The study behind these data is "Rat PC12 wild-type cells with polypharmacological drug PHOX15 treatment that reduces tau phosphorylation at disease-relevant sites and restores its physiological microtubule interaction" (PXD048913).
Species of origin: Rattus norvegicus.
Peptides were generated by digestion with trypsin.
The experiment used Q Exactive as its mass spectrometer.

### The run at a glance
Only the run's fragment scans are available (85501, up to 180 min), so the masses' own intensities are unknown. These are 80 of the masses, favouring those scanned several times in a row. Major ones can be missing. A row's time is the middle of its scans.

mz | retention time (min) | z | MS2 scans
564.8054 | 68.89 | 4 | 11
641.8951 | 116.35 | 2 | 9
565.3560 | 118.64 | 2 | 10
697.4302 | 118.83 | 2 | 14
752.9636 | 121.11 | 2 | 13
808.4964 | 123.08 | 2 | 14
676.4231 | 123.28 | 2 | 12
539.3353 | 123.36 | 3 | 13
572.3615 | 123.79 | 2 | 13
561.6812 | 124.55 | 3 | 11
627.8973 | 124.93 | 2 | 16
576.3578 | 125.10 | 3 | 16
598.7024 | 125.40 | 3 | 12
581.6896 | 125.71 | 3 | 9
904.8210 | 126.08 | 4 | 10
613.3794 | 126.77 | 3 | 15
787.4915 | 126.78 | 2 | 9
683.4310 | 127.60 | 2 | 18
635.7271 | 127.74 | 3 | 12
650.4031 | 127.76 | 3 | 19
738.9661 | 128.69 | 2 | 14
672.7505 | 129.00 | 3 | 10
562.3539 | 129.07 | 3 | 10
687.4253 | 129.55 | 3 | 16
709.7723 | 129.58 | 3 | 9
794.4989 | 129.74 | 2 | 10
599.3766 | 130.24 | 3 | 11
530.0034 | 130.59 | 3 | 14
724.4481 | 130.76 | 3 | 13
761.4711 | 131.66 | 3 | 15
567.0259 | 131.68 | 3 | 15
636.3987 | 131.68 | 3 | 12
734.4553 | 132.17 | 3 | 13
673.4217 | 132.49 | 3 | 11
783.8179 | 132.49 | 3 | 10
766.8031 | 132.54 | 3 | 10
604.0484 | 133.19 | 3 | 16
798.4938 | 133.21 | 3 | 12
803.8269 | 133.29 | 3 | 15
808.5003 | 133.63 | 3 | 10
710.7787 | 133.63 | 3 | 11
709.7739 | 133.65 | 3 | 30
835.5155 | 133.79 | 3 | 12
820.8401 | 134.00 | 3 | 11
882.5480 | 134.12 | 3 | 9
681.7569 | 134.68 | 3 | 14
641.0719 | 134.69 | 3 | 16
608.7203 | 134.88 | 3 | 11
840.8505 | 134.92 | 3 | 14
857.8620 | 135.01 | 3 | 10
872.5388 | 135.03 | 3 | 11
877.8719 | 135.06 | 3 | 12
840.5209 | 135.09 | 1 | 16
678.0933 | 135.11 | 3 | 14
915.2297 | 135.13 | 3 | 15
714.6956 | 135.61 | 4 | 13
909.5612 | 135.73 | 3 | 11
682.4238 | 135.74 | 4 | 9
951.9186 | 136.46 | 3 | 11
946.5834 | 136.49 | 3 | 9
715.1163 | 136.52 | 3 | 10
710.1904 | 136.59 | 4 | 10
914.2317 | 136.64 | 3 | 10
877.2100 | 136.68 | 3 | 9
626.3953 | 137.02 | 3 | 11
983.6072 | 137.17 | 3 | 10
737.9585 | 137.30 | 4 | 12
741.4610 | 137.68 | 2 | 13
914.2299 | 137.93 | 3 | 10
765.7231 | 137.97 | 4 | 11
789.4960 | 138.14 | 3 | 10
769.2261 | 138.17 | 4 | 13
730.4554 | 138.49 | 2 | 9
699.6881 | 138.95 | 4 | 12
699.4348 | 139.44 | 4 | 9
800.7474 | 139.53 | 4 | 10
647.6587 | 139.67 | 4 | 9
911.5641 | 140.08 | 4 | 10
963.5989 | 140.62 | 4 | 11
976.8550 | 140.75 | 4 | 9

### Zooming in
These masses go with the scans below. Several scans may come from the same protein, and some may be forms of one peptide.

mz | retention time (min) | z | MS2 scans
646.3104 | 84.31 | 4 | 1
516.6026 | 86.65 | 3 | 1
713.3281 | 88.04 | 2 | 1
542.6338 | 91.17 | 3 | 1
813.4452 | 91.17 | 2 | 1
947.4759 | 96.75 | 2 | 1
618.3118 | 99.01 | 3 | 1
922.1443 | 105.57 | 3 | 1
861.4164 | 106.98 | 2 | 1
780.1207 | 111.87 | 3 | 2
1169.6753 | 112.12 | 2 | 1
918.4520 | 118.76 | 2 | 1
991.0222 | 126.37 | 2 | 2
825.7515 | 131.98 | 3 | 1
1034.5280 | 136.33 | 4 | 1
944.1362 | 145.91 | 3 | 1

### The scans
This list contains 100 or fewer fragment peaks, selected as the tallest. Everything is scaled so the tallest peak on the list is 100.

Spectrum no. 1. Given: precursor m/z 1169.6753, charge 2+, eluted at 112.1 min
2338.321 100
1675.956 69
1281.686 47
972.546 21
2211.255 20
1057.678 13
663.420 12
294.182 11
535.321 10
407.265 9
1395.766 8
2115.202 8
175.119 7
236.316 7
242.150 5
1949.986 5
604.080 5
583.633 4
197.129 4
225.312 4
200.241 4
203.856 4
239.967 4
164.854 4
Top hit: KPPVLQPLALPPDLSVGQALER - 60%
From: Phosphoribosylformylglycinamidine synthase (Pfas, D4AB17), if the peptide is right
Fragment matches:
mz,ion
1675.956,y16
1281.686,y12
972.546,y9
1057.678,b10
663.420,b6
294.182,int(PPV)
535.321,int(PPVLQ)
407.265,int(PPVL)
175.119,y1
242.150,int(LQ)
197.129,int(PV)

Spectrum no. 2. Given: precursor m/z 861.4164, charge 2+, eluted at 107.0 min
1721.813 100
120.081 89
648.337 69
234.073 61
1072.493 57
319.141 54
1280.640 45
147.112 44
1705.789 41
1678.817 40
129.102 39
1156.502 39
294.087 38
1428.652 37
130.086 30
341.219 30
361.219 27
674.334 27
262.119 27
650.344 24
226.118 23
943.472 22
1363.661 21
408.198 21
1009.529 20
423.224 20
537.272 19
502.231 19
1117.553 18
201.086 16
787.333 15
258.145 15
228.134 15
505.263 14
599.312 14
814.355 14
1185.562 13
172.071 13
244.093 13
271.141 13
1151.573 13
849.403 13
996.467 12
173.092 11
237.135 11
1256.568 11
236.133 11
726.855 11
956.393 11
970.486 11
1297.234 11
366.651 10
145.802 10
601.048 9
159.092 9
Top hit: [Carbamyl]-SQQERDWVLNEFK - 85%
From: Probable ATP-dependent RNA helicase DDX5 (Ddx5, A0A8I6G4Y3)
Fragment matches:
mz,ion
120.081,immonium F
1072.493,b8
147.112,y1
129.102,y1-H2O
1428.652,b11
130.086,y1-NH3
650.344,y5
423.224,y3
537.272,y4
787.333,b6
1185.562,b9
956.393,b7-NH3
159.092,immonium W

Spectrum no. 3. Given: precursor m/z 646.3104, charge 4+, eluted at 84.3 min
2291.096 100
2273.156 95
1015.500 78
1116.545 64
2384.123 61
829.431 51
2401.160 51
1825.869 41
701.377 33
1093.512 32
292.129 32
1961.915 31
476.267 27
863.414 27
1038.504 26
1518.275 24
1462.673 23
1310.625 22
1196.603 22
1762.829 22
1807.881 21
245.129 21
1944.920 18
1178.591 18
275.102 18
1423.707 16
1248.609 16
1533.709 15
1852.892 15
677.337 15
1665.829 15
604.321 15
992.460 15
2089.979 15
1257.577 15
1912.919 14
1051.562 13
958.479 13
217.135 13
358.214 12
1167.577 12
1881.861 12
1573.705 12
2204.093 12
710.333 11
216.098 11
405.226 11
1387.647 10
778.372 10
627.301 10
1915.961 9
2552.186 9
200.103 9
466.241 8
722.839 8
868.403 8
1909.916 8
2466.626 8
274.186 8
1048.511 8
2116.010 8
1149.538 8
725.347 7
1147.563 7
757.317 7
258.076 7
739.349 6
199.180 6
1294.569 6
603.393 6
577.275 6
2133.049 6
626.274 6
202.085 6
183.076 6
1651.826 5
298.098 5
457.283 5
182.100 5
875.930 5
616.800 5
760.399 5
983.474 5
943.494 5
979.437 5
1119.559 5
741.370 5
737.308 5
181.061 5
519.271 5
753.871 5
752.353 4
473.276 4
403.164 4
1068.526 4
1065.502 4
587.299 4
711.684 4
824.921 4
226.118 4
Top hit: YQSAGLHC[Carbamidomethyl]LELGHTGEAGPQAMVR - 99%
From: Phosphoribosylformylglycinamidine synthase (Pfas, D4AB17)
Fragment matches:
mz,ion
2291.096,y22
1015.500,y10
1116.545,y11
829.431,y8
2401.160,y23-H2O
1825.869,y17
701.377,y6
1093.512,y21-H2O²⁺
292.129,b2
1961.915,b19-NH3
476.267,y4
1038.504,y19²⁺
1310.625,y13
1807.881,y17-H2O
1944.920,y18-H2O
275.102,b2-NH3
1423.707,y14
1665.829,y16
604.321,y5
958.479,y9
1881.861,b18
2204.093,y21
216.098,int(QS)
405.226,y3
627.301,y12²⁺
200.103,int(QA)
868.403,b16-H2O²⁺
274.186,y2
2116.010,y20-NH3
739.349,b7-H2O
2133.049,y20
298.098,int(HC[Carbamidomethyl])
741.370,y7-NH3
403.164,int(C[Carbamidomethyl]LE)
587.299,y5-NH3
711.684,y20³⁺
824.921,y16-NH3²⁺
226.118,int(PQ)

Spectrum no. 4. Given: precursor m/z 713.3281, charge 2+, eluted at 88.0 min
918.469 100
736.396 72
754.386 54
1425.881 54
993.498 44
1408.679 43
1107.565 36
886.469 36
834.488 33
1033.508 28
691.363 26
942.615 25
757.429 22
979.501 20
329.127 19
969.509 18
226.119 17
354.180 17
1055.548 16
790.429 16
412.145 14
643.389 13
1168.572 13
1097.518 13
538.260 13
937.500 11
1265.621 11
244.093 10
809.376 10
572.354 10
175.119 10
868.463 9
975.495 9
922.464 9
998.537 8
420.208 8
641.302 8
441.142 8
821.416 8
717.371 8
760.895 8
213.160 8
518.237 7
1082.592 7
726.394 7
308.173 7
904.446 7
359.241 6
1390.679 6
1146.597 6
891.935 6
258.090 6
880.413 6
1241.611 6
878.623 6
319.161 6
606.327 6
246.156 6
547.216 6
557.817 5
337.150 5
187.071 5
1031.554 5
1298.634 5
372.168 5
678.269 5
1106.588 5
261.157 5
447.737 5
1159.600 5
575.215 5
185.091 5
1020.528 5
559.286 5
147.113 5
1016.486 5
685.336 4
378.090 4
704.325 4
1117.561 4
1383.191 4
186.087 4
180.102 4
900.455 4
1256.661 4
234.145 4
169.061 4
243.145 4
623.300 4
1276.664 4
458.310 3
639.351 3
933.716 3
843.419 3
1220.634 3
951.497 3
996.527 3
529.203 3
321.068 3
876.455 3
Top hit: C[Carbamidomethyl]PAC[Carbamidomethyl]FVGTITGDK - 90%
From: Phosphoribosylformylglycinamidine synthase (Pfas, D4AB17)
Fragment matches:
mz,ion
691.363,y7
329.127,b3
790.429,y8
1168.572,y11
1097.518,y10
937.500,y9
1265.621,y12
420.208,y4
258.090,b2
319.161,y3
147.113,y1
704.325,prec-H2O²⁺
Further peaks fit a co-eluting peptide: FSHPTALPQQIPSQQLMSK/3 at m/z 713.37, with y2 234.145, b3 372.168, y5 606.327, b6 641.302, b7 754.386, y7 821.416, y8 918.469, b9 979.501, y9 1031.554, b10 1107.565, b11 1220.634

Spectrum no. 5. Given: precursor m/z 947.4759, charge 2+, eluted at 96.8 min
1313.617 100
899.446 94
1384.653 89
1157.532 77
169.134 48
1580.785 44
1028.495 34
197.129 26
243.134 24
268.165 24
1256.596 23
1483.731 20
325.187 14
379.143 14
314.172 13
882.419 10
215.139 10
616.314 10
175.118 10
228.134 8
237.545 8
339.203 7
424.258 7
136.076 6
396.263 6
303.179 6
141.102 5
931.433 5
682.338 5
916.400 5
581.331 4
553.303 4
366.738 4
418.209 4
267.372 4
Top hit: LEAPVAGVEEPWGQQQR - 99%
From: Protein HEXIM1 (Hexim1, Q5M9G1)
Fragment matches:
mz,ion
1313.617,y11
899.446,y7
1384.653,y12
1157.532,y9
169.134,int(PV-CO)
1580.785,y14
1028.495,y8
197.129,int(PV)
243.134,b2
268.165,int(APV)
1256.596,y10
1483.731,y13
325.187,int(PVAG)
314.172,b3
882.419,y7-NH3
215.139,a2
616.314,y5
175.118,y1
228.134,int(VAG)
339.203,int(APVA)
424.258,int(PVAGV)
303.179,y2
581.331,b6

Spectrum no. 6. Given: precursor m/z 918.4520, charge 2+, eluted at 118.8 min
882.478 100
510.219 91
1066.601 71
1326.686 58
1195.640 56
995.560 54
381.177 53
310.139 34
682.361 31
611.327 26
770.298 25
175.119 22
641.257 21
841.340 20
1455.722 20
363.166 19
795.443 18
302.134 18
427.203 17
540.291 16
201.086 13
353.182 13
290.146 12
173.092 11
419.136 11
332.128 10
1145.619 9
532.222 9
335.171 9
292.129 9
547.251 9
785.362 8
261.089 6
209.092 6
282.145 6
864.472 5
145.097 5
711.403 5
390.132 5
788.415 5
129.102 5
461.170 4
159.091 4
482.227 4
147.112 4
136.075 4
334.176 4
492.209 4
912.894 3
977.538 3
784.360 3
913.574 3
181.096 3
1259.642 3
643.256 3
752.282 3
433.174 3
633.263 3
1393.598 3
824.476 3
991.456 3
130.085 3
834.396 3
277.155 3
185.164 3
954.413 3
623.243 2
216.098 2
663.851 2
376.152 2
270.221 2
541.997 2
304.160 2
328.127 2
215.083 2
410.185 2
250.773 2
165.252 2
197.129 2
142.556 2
Top hit: [Gln->pyro-Glu]-QPTAEMEAISLAALHDR - 99%
From: Phosphoribosylformylglycinamidine synthase (Pfas, D4AB17)
Fragment matches:
mz,ion
882.478,y8
510.219,b5
1066.601,y10
1326.686,y12
1195.640,y11
995.560,y9
381.177,b4
310.139,b3
682.361,y6
611.327,y5
770.298,b7
175.119,y1
641.257,b6
841.340,b8
1455.722,y13
363.166,b4-H2O
795.443,y7
302.134,int(TAE)
427.203,y3
540.291,y4
201.086,int(AE)
353.182,a4
290.146,y2
173.092,int(TA)
332.128,int(AEM)
292.129,b3-H2O
261.089,int(EM)
209.092,b2
282.145,a3
864.472,y8-H2O
145.097,int(TA-CO)
390.132,int(EME)
461.170,int(AEME)
482.227,a5
492.209,b5-H2O
181.096,a2
752.282,b7-H2O
433.174,int(TAEM)
954.413,b9
623.243,b6-H2O
663.851,y12²⁺

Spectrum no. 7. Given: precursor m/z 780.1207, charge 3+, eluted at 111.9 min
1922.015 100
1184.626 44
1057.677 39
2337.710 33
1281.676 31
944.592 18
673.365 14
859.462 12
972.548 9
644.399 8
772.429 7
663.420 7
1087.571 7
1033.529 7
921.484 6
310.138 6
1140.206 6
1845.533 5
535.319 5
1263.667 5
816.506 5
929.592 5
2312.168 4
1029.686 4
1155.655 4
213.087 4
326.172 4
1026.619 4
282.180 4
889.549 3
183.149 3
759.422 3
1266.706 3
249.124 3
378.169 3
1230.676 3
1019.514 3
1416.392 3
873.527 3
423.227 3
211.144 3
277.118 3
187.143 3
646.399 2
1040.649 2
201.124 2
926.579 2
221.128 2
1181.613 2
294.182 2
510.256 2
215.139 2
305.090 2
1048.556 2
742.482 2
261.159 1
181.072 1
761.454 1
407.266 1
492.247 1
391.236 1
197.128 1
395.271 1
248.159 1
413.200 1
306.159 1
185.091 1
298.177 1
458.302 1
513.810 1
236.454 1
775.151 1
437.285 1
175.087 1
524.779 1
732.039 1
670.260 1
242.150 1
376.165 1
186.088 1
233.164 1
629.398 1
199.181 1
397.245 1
Top hit: KPPVLQPLALPPDLSVGQALER - 90%
From: Phosphoribosylformylglycinamidine synthase (Pfas, D4AB17)
Fragment matches:
mz,ion
1184.626,y11
1057.677,b10
1281.676,y12
944.592,b9
673.365,y6
859.462,y8
972.548,y9
772.429,y7
663.420,b6
1087.571,y10
310.138,int(PPD)
1263.667,y12-H2O
1029.686,a10
326.172,int(PDL)
282.180,int(PLA)
423.227,int(LPPD)
646.399,b6-NH3
1040.649,b10-NH3
926.579,b9-H2O
294.182,int(PPV)
510.256,int(PPDLS)
407.266,int(PPVL)
413.200,int(PDLS)
437.285,b8²⁺

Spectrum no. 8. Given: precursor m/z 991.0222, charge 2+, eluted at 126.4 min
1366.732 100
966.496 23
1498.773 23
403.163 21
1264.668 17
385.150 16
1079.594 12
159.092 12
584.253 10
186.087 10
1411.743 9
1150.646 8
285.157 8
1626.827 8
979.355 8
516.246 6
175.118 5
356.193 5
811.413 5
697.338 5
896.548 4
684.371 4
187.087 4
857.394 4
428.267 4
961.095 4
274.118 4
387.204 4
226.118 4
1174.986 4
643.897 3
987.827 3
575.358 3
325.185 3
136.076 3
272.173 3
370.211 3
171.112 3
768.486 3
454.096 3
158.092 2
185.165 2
Top hit: ESWLVPGSNDLLLEVGPR - 90%
From: Phosphoribosylformylglycinamidine synthase (Pfas, D4AB17)
Fragment matches:
mz,ion
1366.732,y13
403.163,b3
385.150,b3-H2O
159.092,immonium W
516.246,b4
175.118,y1
896.548,y8
428.267,y4
274.118,int(SW)
387.204,int(SWL)
272.173,y2
158.092,y1-NH3
Further peaks fit a co-eluting peptide: VANAQSFNAIGVLIYMDR/2 at m/z 991.52, with b2 171.112, b3 285.157, b4 356.193, y4 584.253, y5 697.338, y9 1079.594, y11 1264.668, y12 1411.743, y13 1498.773, y14 1626.827

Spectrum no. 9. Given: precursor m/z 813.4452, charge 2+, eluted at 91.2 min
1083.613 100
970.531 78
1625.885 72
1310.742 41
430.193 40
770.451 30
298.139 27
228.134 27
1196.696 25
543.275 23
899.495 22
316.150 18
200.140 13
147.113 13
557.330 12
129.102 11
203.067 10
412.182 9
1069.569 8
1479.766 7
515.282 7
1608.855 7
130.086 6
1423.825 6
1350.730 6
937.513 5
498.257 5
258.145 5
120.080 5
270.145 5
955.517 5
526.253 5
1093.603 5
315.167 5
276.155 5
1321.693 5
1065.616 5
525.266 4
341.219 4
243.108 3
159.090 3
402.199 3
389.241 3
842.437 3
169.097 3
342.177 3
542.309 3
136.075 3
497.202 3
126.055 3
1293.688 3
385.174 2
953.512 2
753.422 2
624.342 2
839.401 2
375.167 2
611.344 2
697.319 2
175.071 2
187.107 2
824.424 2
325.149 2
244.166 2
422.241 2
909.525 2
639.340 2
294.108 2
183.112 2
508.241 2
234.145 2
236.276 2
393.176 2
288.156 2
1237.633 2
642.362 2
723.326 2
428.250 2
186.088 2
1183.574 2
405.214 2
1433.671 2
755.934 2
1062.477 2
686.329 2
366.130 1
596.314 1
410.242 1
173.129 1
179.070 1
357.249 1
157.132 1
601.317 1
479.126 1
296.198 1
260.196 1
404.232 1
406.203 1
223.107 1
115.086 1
Top hit: DSINILAEGRPALEK - 99%
From: Phosphoribosylformylglycinamidine synthase (Pfas, D4AB17)
Fragment matches:
mz,ion
1083.613,y10
970.531,y9
1625.885,prec
1310.742,y12
430.193,b4
770.451,y7
298.139,b3-H2O
228.134,int(IN)
1196.696,y11
543.275,b5
899.495,y8
316.150,b3
200.140,int(IN-CO)
147.113,y1
557.330,y5
129.102,y1-H2O
203.067,b2
412.182,b4-H2O
1069.569,b10
1479.766,b14
515.282,a5
130.086,y1-NH3
1423.825,y13
1350.730,b13
258.145,y2-H2O
526.253,b5-NH3
315.167,int(SIN)
276.155,y2
1065.616,y10-H2O
525.266,b5-H2O
341.219,int(INI)
402.199,a4
389.241,y3
169.097,int(PA)
542.309,y10²⁺
953.512,y9-NH3
753.422,y7-NH3
839.401,b8-NH3
175.071,a2
639.340,b6-NH3
288.156,a3
428.250,int(SINI)
755.934,y14²⁺

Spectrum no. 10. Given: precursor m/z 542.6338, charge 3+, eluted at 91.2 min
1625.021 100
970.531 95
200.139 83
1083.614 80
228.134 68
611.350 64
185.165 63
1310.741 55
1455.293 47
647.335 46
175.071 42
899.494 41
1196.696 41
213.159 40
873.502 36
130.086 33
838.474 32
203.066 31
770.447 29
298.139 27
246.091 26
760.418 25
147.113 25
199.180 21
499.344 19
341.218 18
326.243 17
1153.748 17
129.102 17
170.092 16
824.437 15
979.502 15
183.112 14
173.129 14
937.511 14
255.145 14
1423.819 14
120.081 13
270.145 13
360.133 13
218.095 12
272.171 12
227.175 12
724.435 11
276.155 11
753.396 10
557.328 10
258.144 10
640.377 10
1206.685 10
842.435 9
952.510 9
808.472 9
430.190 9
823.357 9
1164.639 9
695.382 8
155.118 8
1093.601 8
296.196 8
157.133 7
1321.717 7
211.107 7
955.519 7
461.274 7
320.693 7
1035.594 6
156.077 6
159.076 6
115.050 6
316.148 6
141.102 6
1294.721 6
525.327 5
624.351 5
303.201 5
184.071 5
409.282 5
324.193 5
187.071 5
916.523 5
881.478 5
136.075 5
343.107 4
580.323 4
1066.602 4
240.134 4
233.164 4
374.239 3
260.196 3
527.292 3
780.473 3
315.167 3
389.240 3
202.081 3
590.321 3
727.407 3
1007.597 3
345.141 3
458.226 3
The same neutral mass as scan 9, in a different charge state and at about the same time. Recurring here: scan 9's y5, y7, y8, y9, y10, y11, y12 and y13.
Top hit: DSINILAEGRPALEK - 99%
From: Phosphoribosylformylglycinamidine synthase (Pfas, D4AB17)
Fragment matches:
mz,ion
970.531,y9
1083.614,y10
1310.741,y12
175.071,a2
899.494,y8
1196.696,y11
130.086,y1-NH3
203.066,b2
770.447,y7
298.139,b3-H2O
147.113,y1
341.218,int(INI)
129.102,y1-H2O
1423.819,y13
276.155,y2
557.328,y5
258.144,y2-H2O
952.510,y9-H2O
430.190,b4
316.148,b3
881.478,y8-H2O
315.167,int(SIN)
389.240,y3
Further peaks fit a co-eluting peptide: LVLLGESAVGK/2 at m/z 543.33, with b2 213.159, y3 303.201, b3 326.243, y4 374.239, y5 461.274, y7 647.335, y8 760.418, y9 873.502

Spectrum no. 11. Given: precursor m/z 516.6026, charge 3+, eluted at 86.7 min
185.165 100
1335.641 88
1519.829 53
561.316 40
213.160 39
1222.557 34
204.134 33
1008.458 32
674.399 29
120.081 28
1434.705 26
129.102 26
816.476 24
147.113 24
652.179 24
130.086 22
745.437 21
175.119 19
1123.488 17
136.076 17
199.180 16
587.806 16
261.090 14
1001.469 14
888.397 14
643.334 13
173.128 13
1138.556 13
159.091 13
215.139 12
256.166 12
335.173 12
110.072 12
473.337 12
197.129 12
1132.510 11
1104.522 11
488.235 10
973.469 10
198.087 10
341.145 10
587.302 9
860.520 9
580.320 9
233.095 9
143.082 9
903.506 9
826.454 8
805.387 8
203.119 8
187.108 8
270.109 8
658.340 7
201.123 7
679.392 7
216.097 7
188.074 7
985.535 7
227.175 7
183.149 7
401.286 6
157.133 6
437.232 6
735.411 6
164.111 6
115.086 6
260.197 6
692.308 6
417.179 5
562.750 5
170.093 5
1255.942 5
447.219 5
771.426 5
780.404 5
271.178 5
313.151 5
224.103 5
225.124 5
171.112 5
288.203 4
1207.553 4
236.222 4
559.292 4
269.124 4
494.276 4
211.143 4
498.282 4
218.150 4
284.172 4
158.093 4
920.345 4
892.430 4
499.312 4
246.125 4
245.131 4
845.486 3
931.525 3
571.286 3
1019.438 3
Top hit: IVLVDDREC[Carbamidomethyl]LMGK - 99%
From: Phosphoribosylformylglycinamidine synthase (Pfas, D4AB17)
Fragment matches:
mz,ion
185.165,a2
1335.641,y11
213.160,b2
1222.557,y10
204.134,y2
1008.458,y8
1434.705,y12
129.102,y1-H2O
147.113,y1
130.086,y1-NH3
1123.488,y9
335.173,y3
187.108,y2-NH3
447.219,y7²⁺
Further peaks fit a co-eluting peptide: QSAALC[Carbamidomethyl]LLR/2 at m/z 516.29, with y1 175.119, b2 216.097, y2 288.203, y3 401.286, y4 561.316, y5 674.399, y6 745.437, y7 816.476, y8 903.506

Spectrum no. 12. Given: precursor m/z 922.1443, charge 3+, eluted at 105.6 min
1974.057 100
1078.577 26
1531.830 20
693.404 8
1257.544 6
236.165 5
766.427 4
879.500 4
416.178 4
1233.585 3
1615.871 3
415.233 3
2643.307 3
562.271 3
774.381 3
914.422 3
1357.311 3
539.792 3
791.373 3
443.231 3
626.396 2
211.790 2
Top hit: IGPSYC[Carbamidomethyl]LPPTFPVASVPC[Carbamidomethyl]KPGGPIPR - 60%
From: Phosphoribosylformylglycinamidine synthase (Pfas, D4AB17), if the peptide is right
Fragment matches:
mz,ion
1974.057,y19
1078.577,y10
1531.830,y15
693.404,y7
766.427,y15²⁺
1233.585,b11
415.233,int(FPVA)
539.792,y10²⁺
791.373,b7

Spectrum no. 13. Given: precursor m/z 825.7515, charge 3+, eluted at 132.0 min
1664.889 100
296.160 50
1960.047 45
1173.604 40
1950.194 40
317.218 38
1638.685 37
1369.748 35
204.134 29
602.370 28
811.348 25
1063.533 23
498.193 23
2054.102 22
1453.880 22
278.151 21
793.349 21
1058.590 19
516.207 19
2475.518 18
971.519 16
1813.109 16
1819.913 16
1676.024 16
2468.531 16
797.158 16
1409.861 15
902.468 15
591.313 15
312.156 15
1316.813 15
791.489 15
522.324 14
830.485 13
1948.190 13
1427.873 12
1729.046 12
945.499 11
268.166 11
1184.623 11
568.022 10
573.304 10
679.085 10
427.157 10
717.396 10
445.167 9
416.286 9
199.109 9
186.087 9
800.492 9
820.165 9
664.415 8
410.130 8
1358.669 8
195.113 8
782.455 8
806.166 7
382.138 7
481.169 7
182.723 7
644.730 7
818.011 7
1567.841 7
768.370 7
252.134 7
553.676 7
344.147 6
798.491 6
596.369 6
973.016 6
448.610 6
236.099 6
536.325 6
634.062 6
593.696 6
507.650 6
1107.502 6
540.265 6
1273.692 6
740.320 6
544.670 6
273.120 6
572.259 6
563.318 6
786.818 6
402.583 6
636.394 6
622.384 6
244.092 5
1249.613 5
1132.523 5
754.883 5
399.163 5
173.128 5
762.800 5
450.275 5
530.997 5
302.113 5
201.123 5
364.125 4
Top hit: SGQGDAPPTPPTPVDLDLDWVLGK - 99%
From: Phosphoribosylformylglycinamidine synthase (Pfas, D4AB17)
Fragment matches:
mz,ion
1664.889,y15
296.160,int(PPT)
1960.047,y18
1173.604,y10
317.218,y3
1369.748,y12
204.134,y2
602.370,y5
811.348,b9
498.193,b6-H2O
278.151,int(PPT-H2O)
793.349,b9-H2O
1058.590,y9
516.207,b6
971.519,y18-H2O²⁺
591.313,int(PPTPPT)
312.156,int(PVD)
830.485,y7
945.499,y8
427.157,b5-H2O
717.396,y6
445.167,b5
416.286,y4
1567.841,y14
344.147,int(DLD)
540.265,int(PVDLD)
273.120,b3
244.092,int(GDA)

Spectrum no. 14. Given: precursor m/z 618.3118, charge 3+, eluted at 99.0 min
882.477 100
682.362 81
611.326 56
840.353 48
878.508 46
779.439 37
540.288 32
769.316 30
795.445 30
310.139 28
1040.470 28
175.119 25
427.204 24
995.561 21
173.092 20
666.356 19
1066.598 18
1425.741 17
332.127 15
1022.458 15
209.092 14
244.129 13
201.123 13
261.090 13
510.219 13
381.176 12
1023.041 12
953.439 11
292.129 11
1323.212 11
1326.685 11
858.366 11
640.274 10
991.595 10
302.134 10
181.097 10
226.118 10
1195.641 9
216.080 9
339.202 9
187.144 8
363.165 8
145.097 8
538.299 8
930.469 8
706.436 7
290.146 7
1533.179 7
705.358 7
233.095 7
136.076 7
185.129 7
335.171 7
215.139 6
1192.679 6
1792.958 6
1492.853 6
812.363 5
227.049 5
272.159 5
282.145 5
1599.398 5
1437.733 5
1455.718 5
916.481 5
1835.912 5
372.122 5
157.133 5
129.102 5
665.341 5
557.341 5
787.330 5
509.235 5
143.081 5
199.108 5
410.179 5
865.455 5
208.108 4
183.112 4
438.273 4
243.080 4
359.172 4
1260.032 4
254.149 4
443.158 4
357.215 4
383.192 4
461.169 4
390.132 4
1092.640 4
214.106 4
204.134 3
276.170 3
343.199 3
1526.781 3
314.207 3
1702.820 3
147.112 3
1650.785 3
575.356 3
Compared with scan 6, the neutral mass is about 17.02 Da heavier. Recurring here: that scan's y6, y7, y8, y9, y10, y11, y12 and y13. Moved by the same mass: that scan's b2 to 226.118, b7 to 787.330, b8 to 858.366.
Top hit: QPTAEMEAISLAALHDR - 99%
From: Phosphoribosylformylglycinamidine synthase (Pfas, D4AB17)
Fragment matches:
mz,ion
882.477,y8
682.362,y6
611.326,y5
840.353,b8-H2O
540.288,y4
769.316,b7-H2O
795.445,y7
310.139,b3-NH3
1040.470,b10-H2O
175.119,y1
427.204,y3
995.561,y9
173.092,int(TA)
1066.598,y10
332.127,int(AEM)
209.092,b2-NH3
201.123,int(IS)
261.090,int(EM)
510.219,b5-NH3
381.176,b4-NH3
953.439,b9-H2O
1326.685,y12
858.366,b8
640.274,b6-H2O
302.134,int(TAE)
181.097,int(PT-H2O)
226.118,b2
1195.641,y11
145.097,int(TA-CO)
290.146,y2
233.095,int(EM-CO)
185.129,int(AI)
272.159,int(AIS)
1455.718,y13
372.122,int(EME-H2O)
157.133,int(AI-CO)
665.341,y6-NH3
787.330,b7
509.235,b5-H2O
199.108,int(PT)
410.179,y3-NH3
865.455,y8-NH3
208.108,b2-H2O
183.112,int(IS-H2O)
243.080,int(EM-H2O)
254.149,int(AIS-H2O)
461.169,int(AEME)
390.132,int(EME)
214.106,y3²⁺
343.199,int(SLAA)
314.207,int(ISL)
Further peaks fit a co-eluting peptide: AATIVLQSYLR/2 at m/z 617.86, with b2 143.081, b3 244.129, b4 357.215, y4 538.299, y5 666.356, y6 779.439, y7 878.508, y8 991.595, y9 1092.640

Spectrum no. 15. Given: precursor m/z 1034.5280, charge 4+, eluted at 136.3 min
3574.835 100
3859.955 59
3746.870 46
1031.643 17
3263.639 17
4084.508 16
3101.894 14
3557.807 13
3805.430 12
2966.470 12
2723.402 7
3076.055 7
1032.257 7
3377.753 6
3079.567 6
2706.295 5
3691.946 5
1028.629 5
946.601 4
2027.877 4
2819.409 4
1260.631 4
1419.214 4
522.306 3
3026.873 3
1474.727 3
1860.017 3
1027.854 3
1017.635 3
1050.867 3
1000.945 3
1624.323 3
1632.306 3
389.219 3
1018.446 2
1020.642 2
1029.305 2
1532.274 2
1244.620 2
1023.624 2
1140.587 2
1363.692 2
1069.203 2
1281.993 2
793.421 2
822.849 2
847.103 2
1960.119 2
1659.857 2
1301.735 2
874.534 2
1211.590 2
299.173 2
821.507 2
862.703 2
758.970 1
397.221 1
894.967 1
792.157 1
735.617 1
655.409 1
Top hit: FQLGDPTLNALEIWGAEYQESNALLLRPSDRDFLSR - 90%
From: Phosphoribosylformylglycinamidine synthase (Pfas, D4AB17)
Fragment matches:
mz,ion
3574.835,y31
3859.955,y34
3746.870,y33
3263.639,y28
3557.807,y31-NH3
2723.402,y23
2706.295,y23-NH3
2819.409,y24-NH3
1260.631,y22-NH3²⁺
522.306,y4
1474.727,y25-NH3²⁺
1860.017,y16
1632.306,y28²⁺
389.219,b3
1140.587,y19²⁺
793.421,y6
299.173,int(QLG)
397.221,y6²⁺

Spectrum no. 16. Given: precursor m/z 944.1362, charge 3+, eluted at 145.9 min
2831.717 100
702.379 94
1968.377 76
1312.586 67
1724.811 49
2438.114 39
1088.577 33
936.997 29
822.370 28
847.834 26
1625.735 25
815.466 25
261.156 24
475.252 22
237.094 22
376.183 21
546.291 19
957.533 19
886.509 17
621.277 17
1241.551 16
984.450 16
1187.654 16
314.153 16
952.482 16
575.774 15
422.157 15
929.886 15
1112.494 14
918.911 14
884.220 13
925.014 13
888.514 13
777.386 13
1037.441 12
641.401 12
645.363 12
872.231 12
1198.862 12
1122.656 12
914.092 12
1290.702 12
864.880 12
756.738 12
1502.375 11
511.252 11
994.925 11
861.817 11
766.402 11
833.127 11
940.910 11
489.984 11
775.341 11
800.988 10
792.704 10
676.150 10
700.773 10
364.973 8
Top hit: LPGEGAGLADAC[Carbamidomethyl]EAMVTVMAALGVAVDGGK - 90%
From: Phosphoribosylformylglycinamidine synthase (Pfas, D4AB17)
Fragment matches:
mz,ion
702.379,y8
1312.586,b14
1724.811,b18-H2O
1088.577,y12
1625.735,b17-H2O
815.466,y9
261.156,y3
475.252,y5
376.183,y4
546.291,y6
957.533,y11
886.509,y10
1241.551,b13
1187.654,y13
952.482,b11
1112.494,b12
645.363,y7
766.402,b9

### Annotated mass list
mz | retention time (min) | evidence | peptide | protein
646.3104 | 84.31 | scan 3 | YQSAGLHC[Carbamidomethyl]LELGHTGEAGPQAMVR | Pfas
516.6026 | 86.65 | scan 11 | IVLVDDREC[Carbamidomethyl]LMGK | Pfas
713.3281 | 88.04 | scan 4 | C[Carbamidomethyl]PAC[Carbamidomethyl]FVGTITGDK | Pfas
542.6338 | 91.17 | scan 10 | DSINILAEGRPALEK | Pfas
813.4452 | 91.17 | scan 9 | DSINILAEGRPALEK | Pfas
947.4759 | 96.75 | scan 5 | LEAPVAGVEEPWGQQQR | Hexim1
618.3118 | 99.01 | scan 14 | QPTAEMEAISLAALHDR | Pfas
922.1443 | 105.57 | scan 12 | IGPSYC[Carbamidomethyl]LPPTFPVASVPC[Carbamidomethyl]KPGGPIPR (uncertain) | Pfas, if the peptide is right
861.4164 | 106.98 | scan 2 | [Carbamyl]-SQQERDWVLNEFK | Ddx5
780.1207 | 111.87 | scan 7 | KPPVLQPLALPPDLSVGQALER | Pfas
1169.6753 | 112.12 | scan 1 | KPPVLQPLALPPDLSVGQALER (uncertain) | Pfas, if the peptide is right
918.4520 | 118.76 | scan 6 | [Gln->pyro-Glu]-QPTAEMEAISLAALHDR | Pfas
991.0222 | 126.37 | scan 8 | ESWLVPGSNDLLLEVGPR | Pfas
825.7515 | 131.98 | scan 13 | SGQGDAPPTPPTPVDLDLDWVLGK | Pfas
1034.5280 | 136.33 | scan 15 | FQLGDPTLNALEIWGAEYQESNALLLRPSDRDFLSR | Pfas
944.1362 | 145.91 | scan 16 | LPGEGAGLADAC[Carbamidomethyl]EAMVTVMAALGVAVDGGK | Pfas

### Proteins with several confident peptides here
- Scans 3, 4, 6, 7, 8, 9, 10, 11, 13, 14, 15 and 16: 10 peptides of Phosphoribosylformylglycinamidine synthase (Pfas, D4AB17). These scans cover residues 76-93, 132-148, 172-186, 542-577, 584-596, 598-634, 645-666, 773-802 and 967-990 of its 1337 residues. Scans 1 and 12 may belong here too.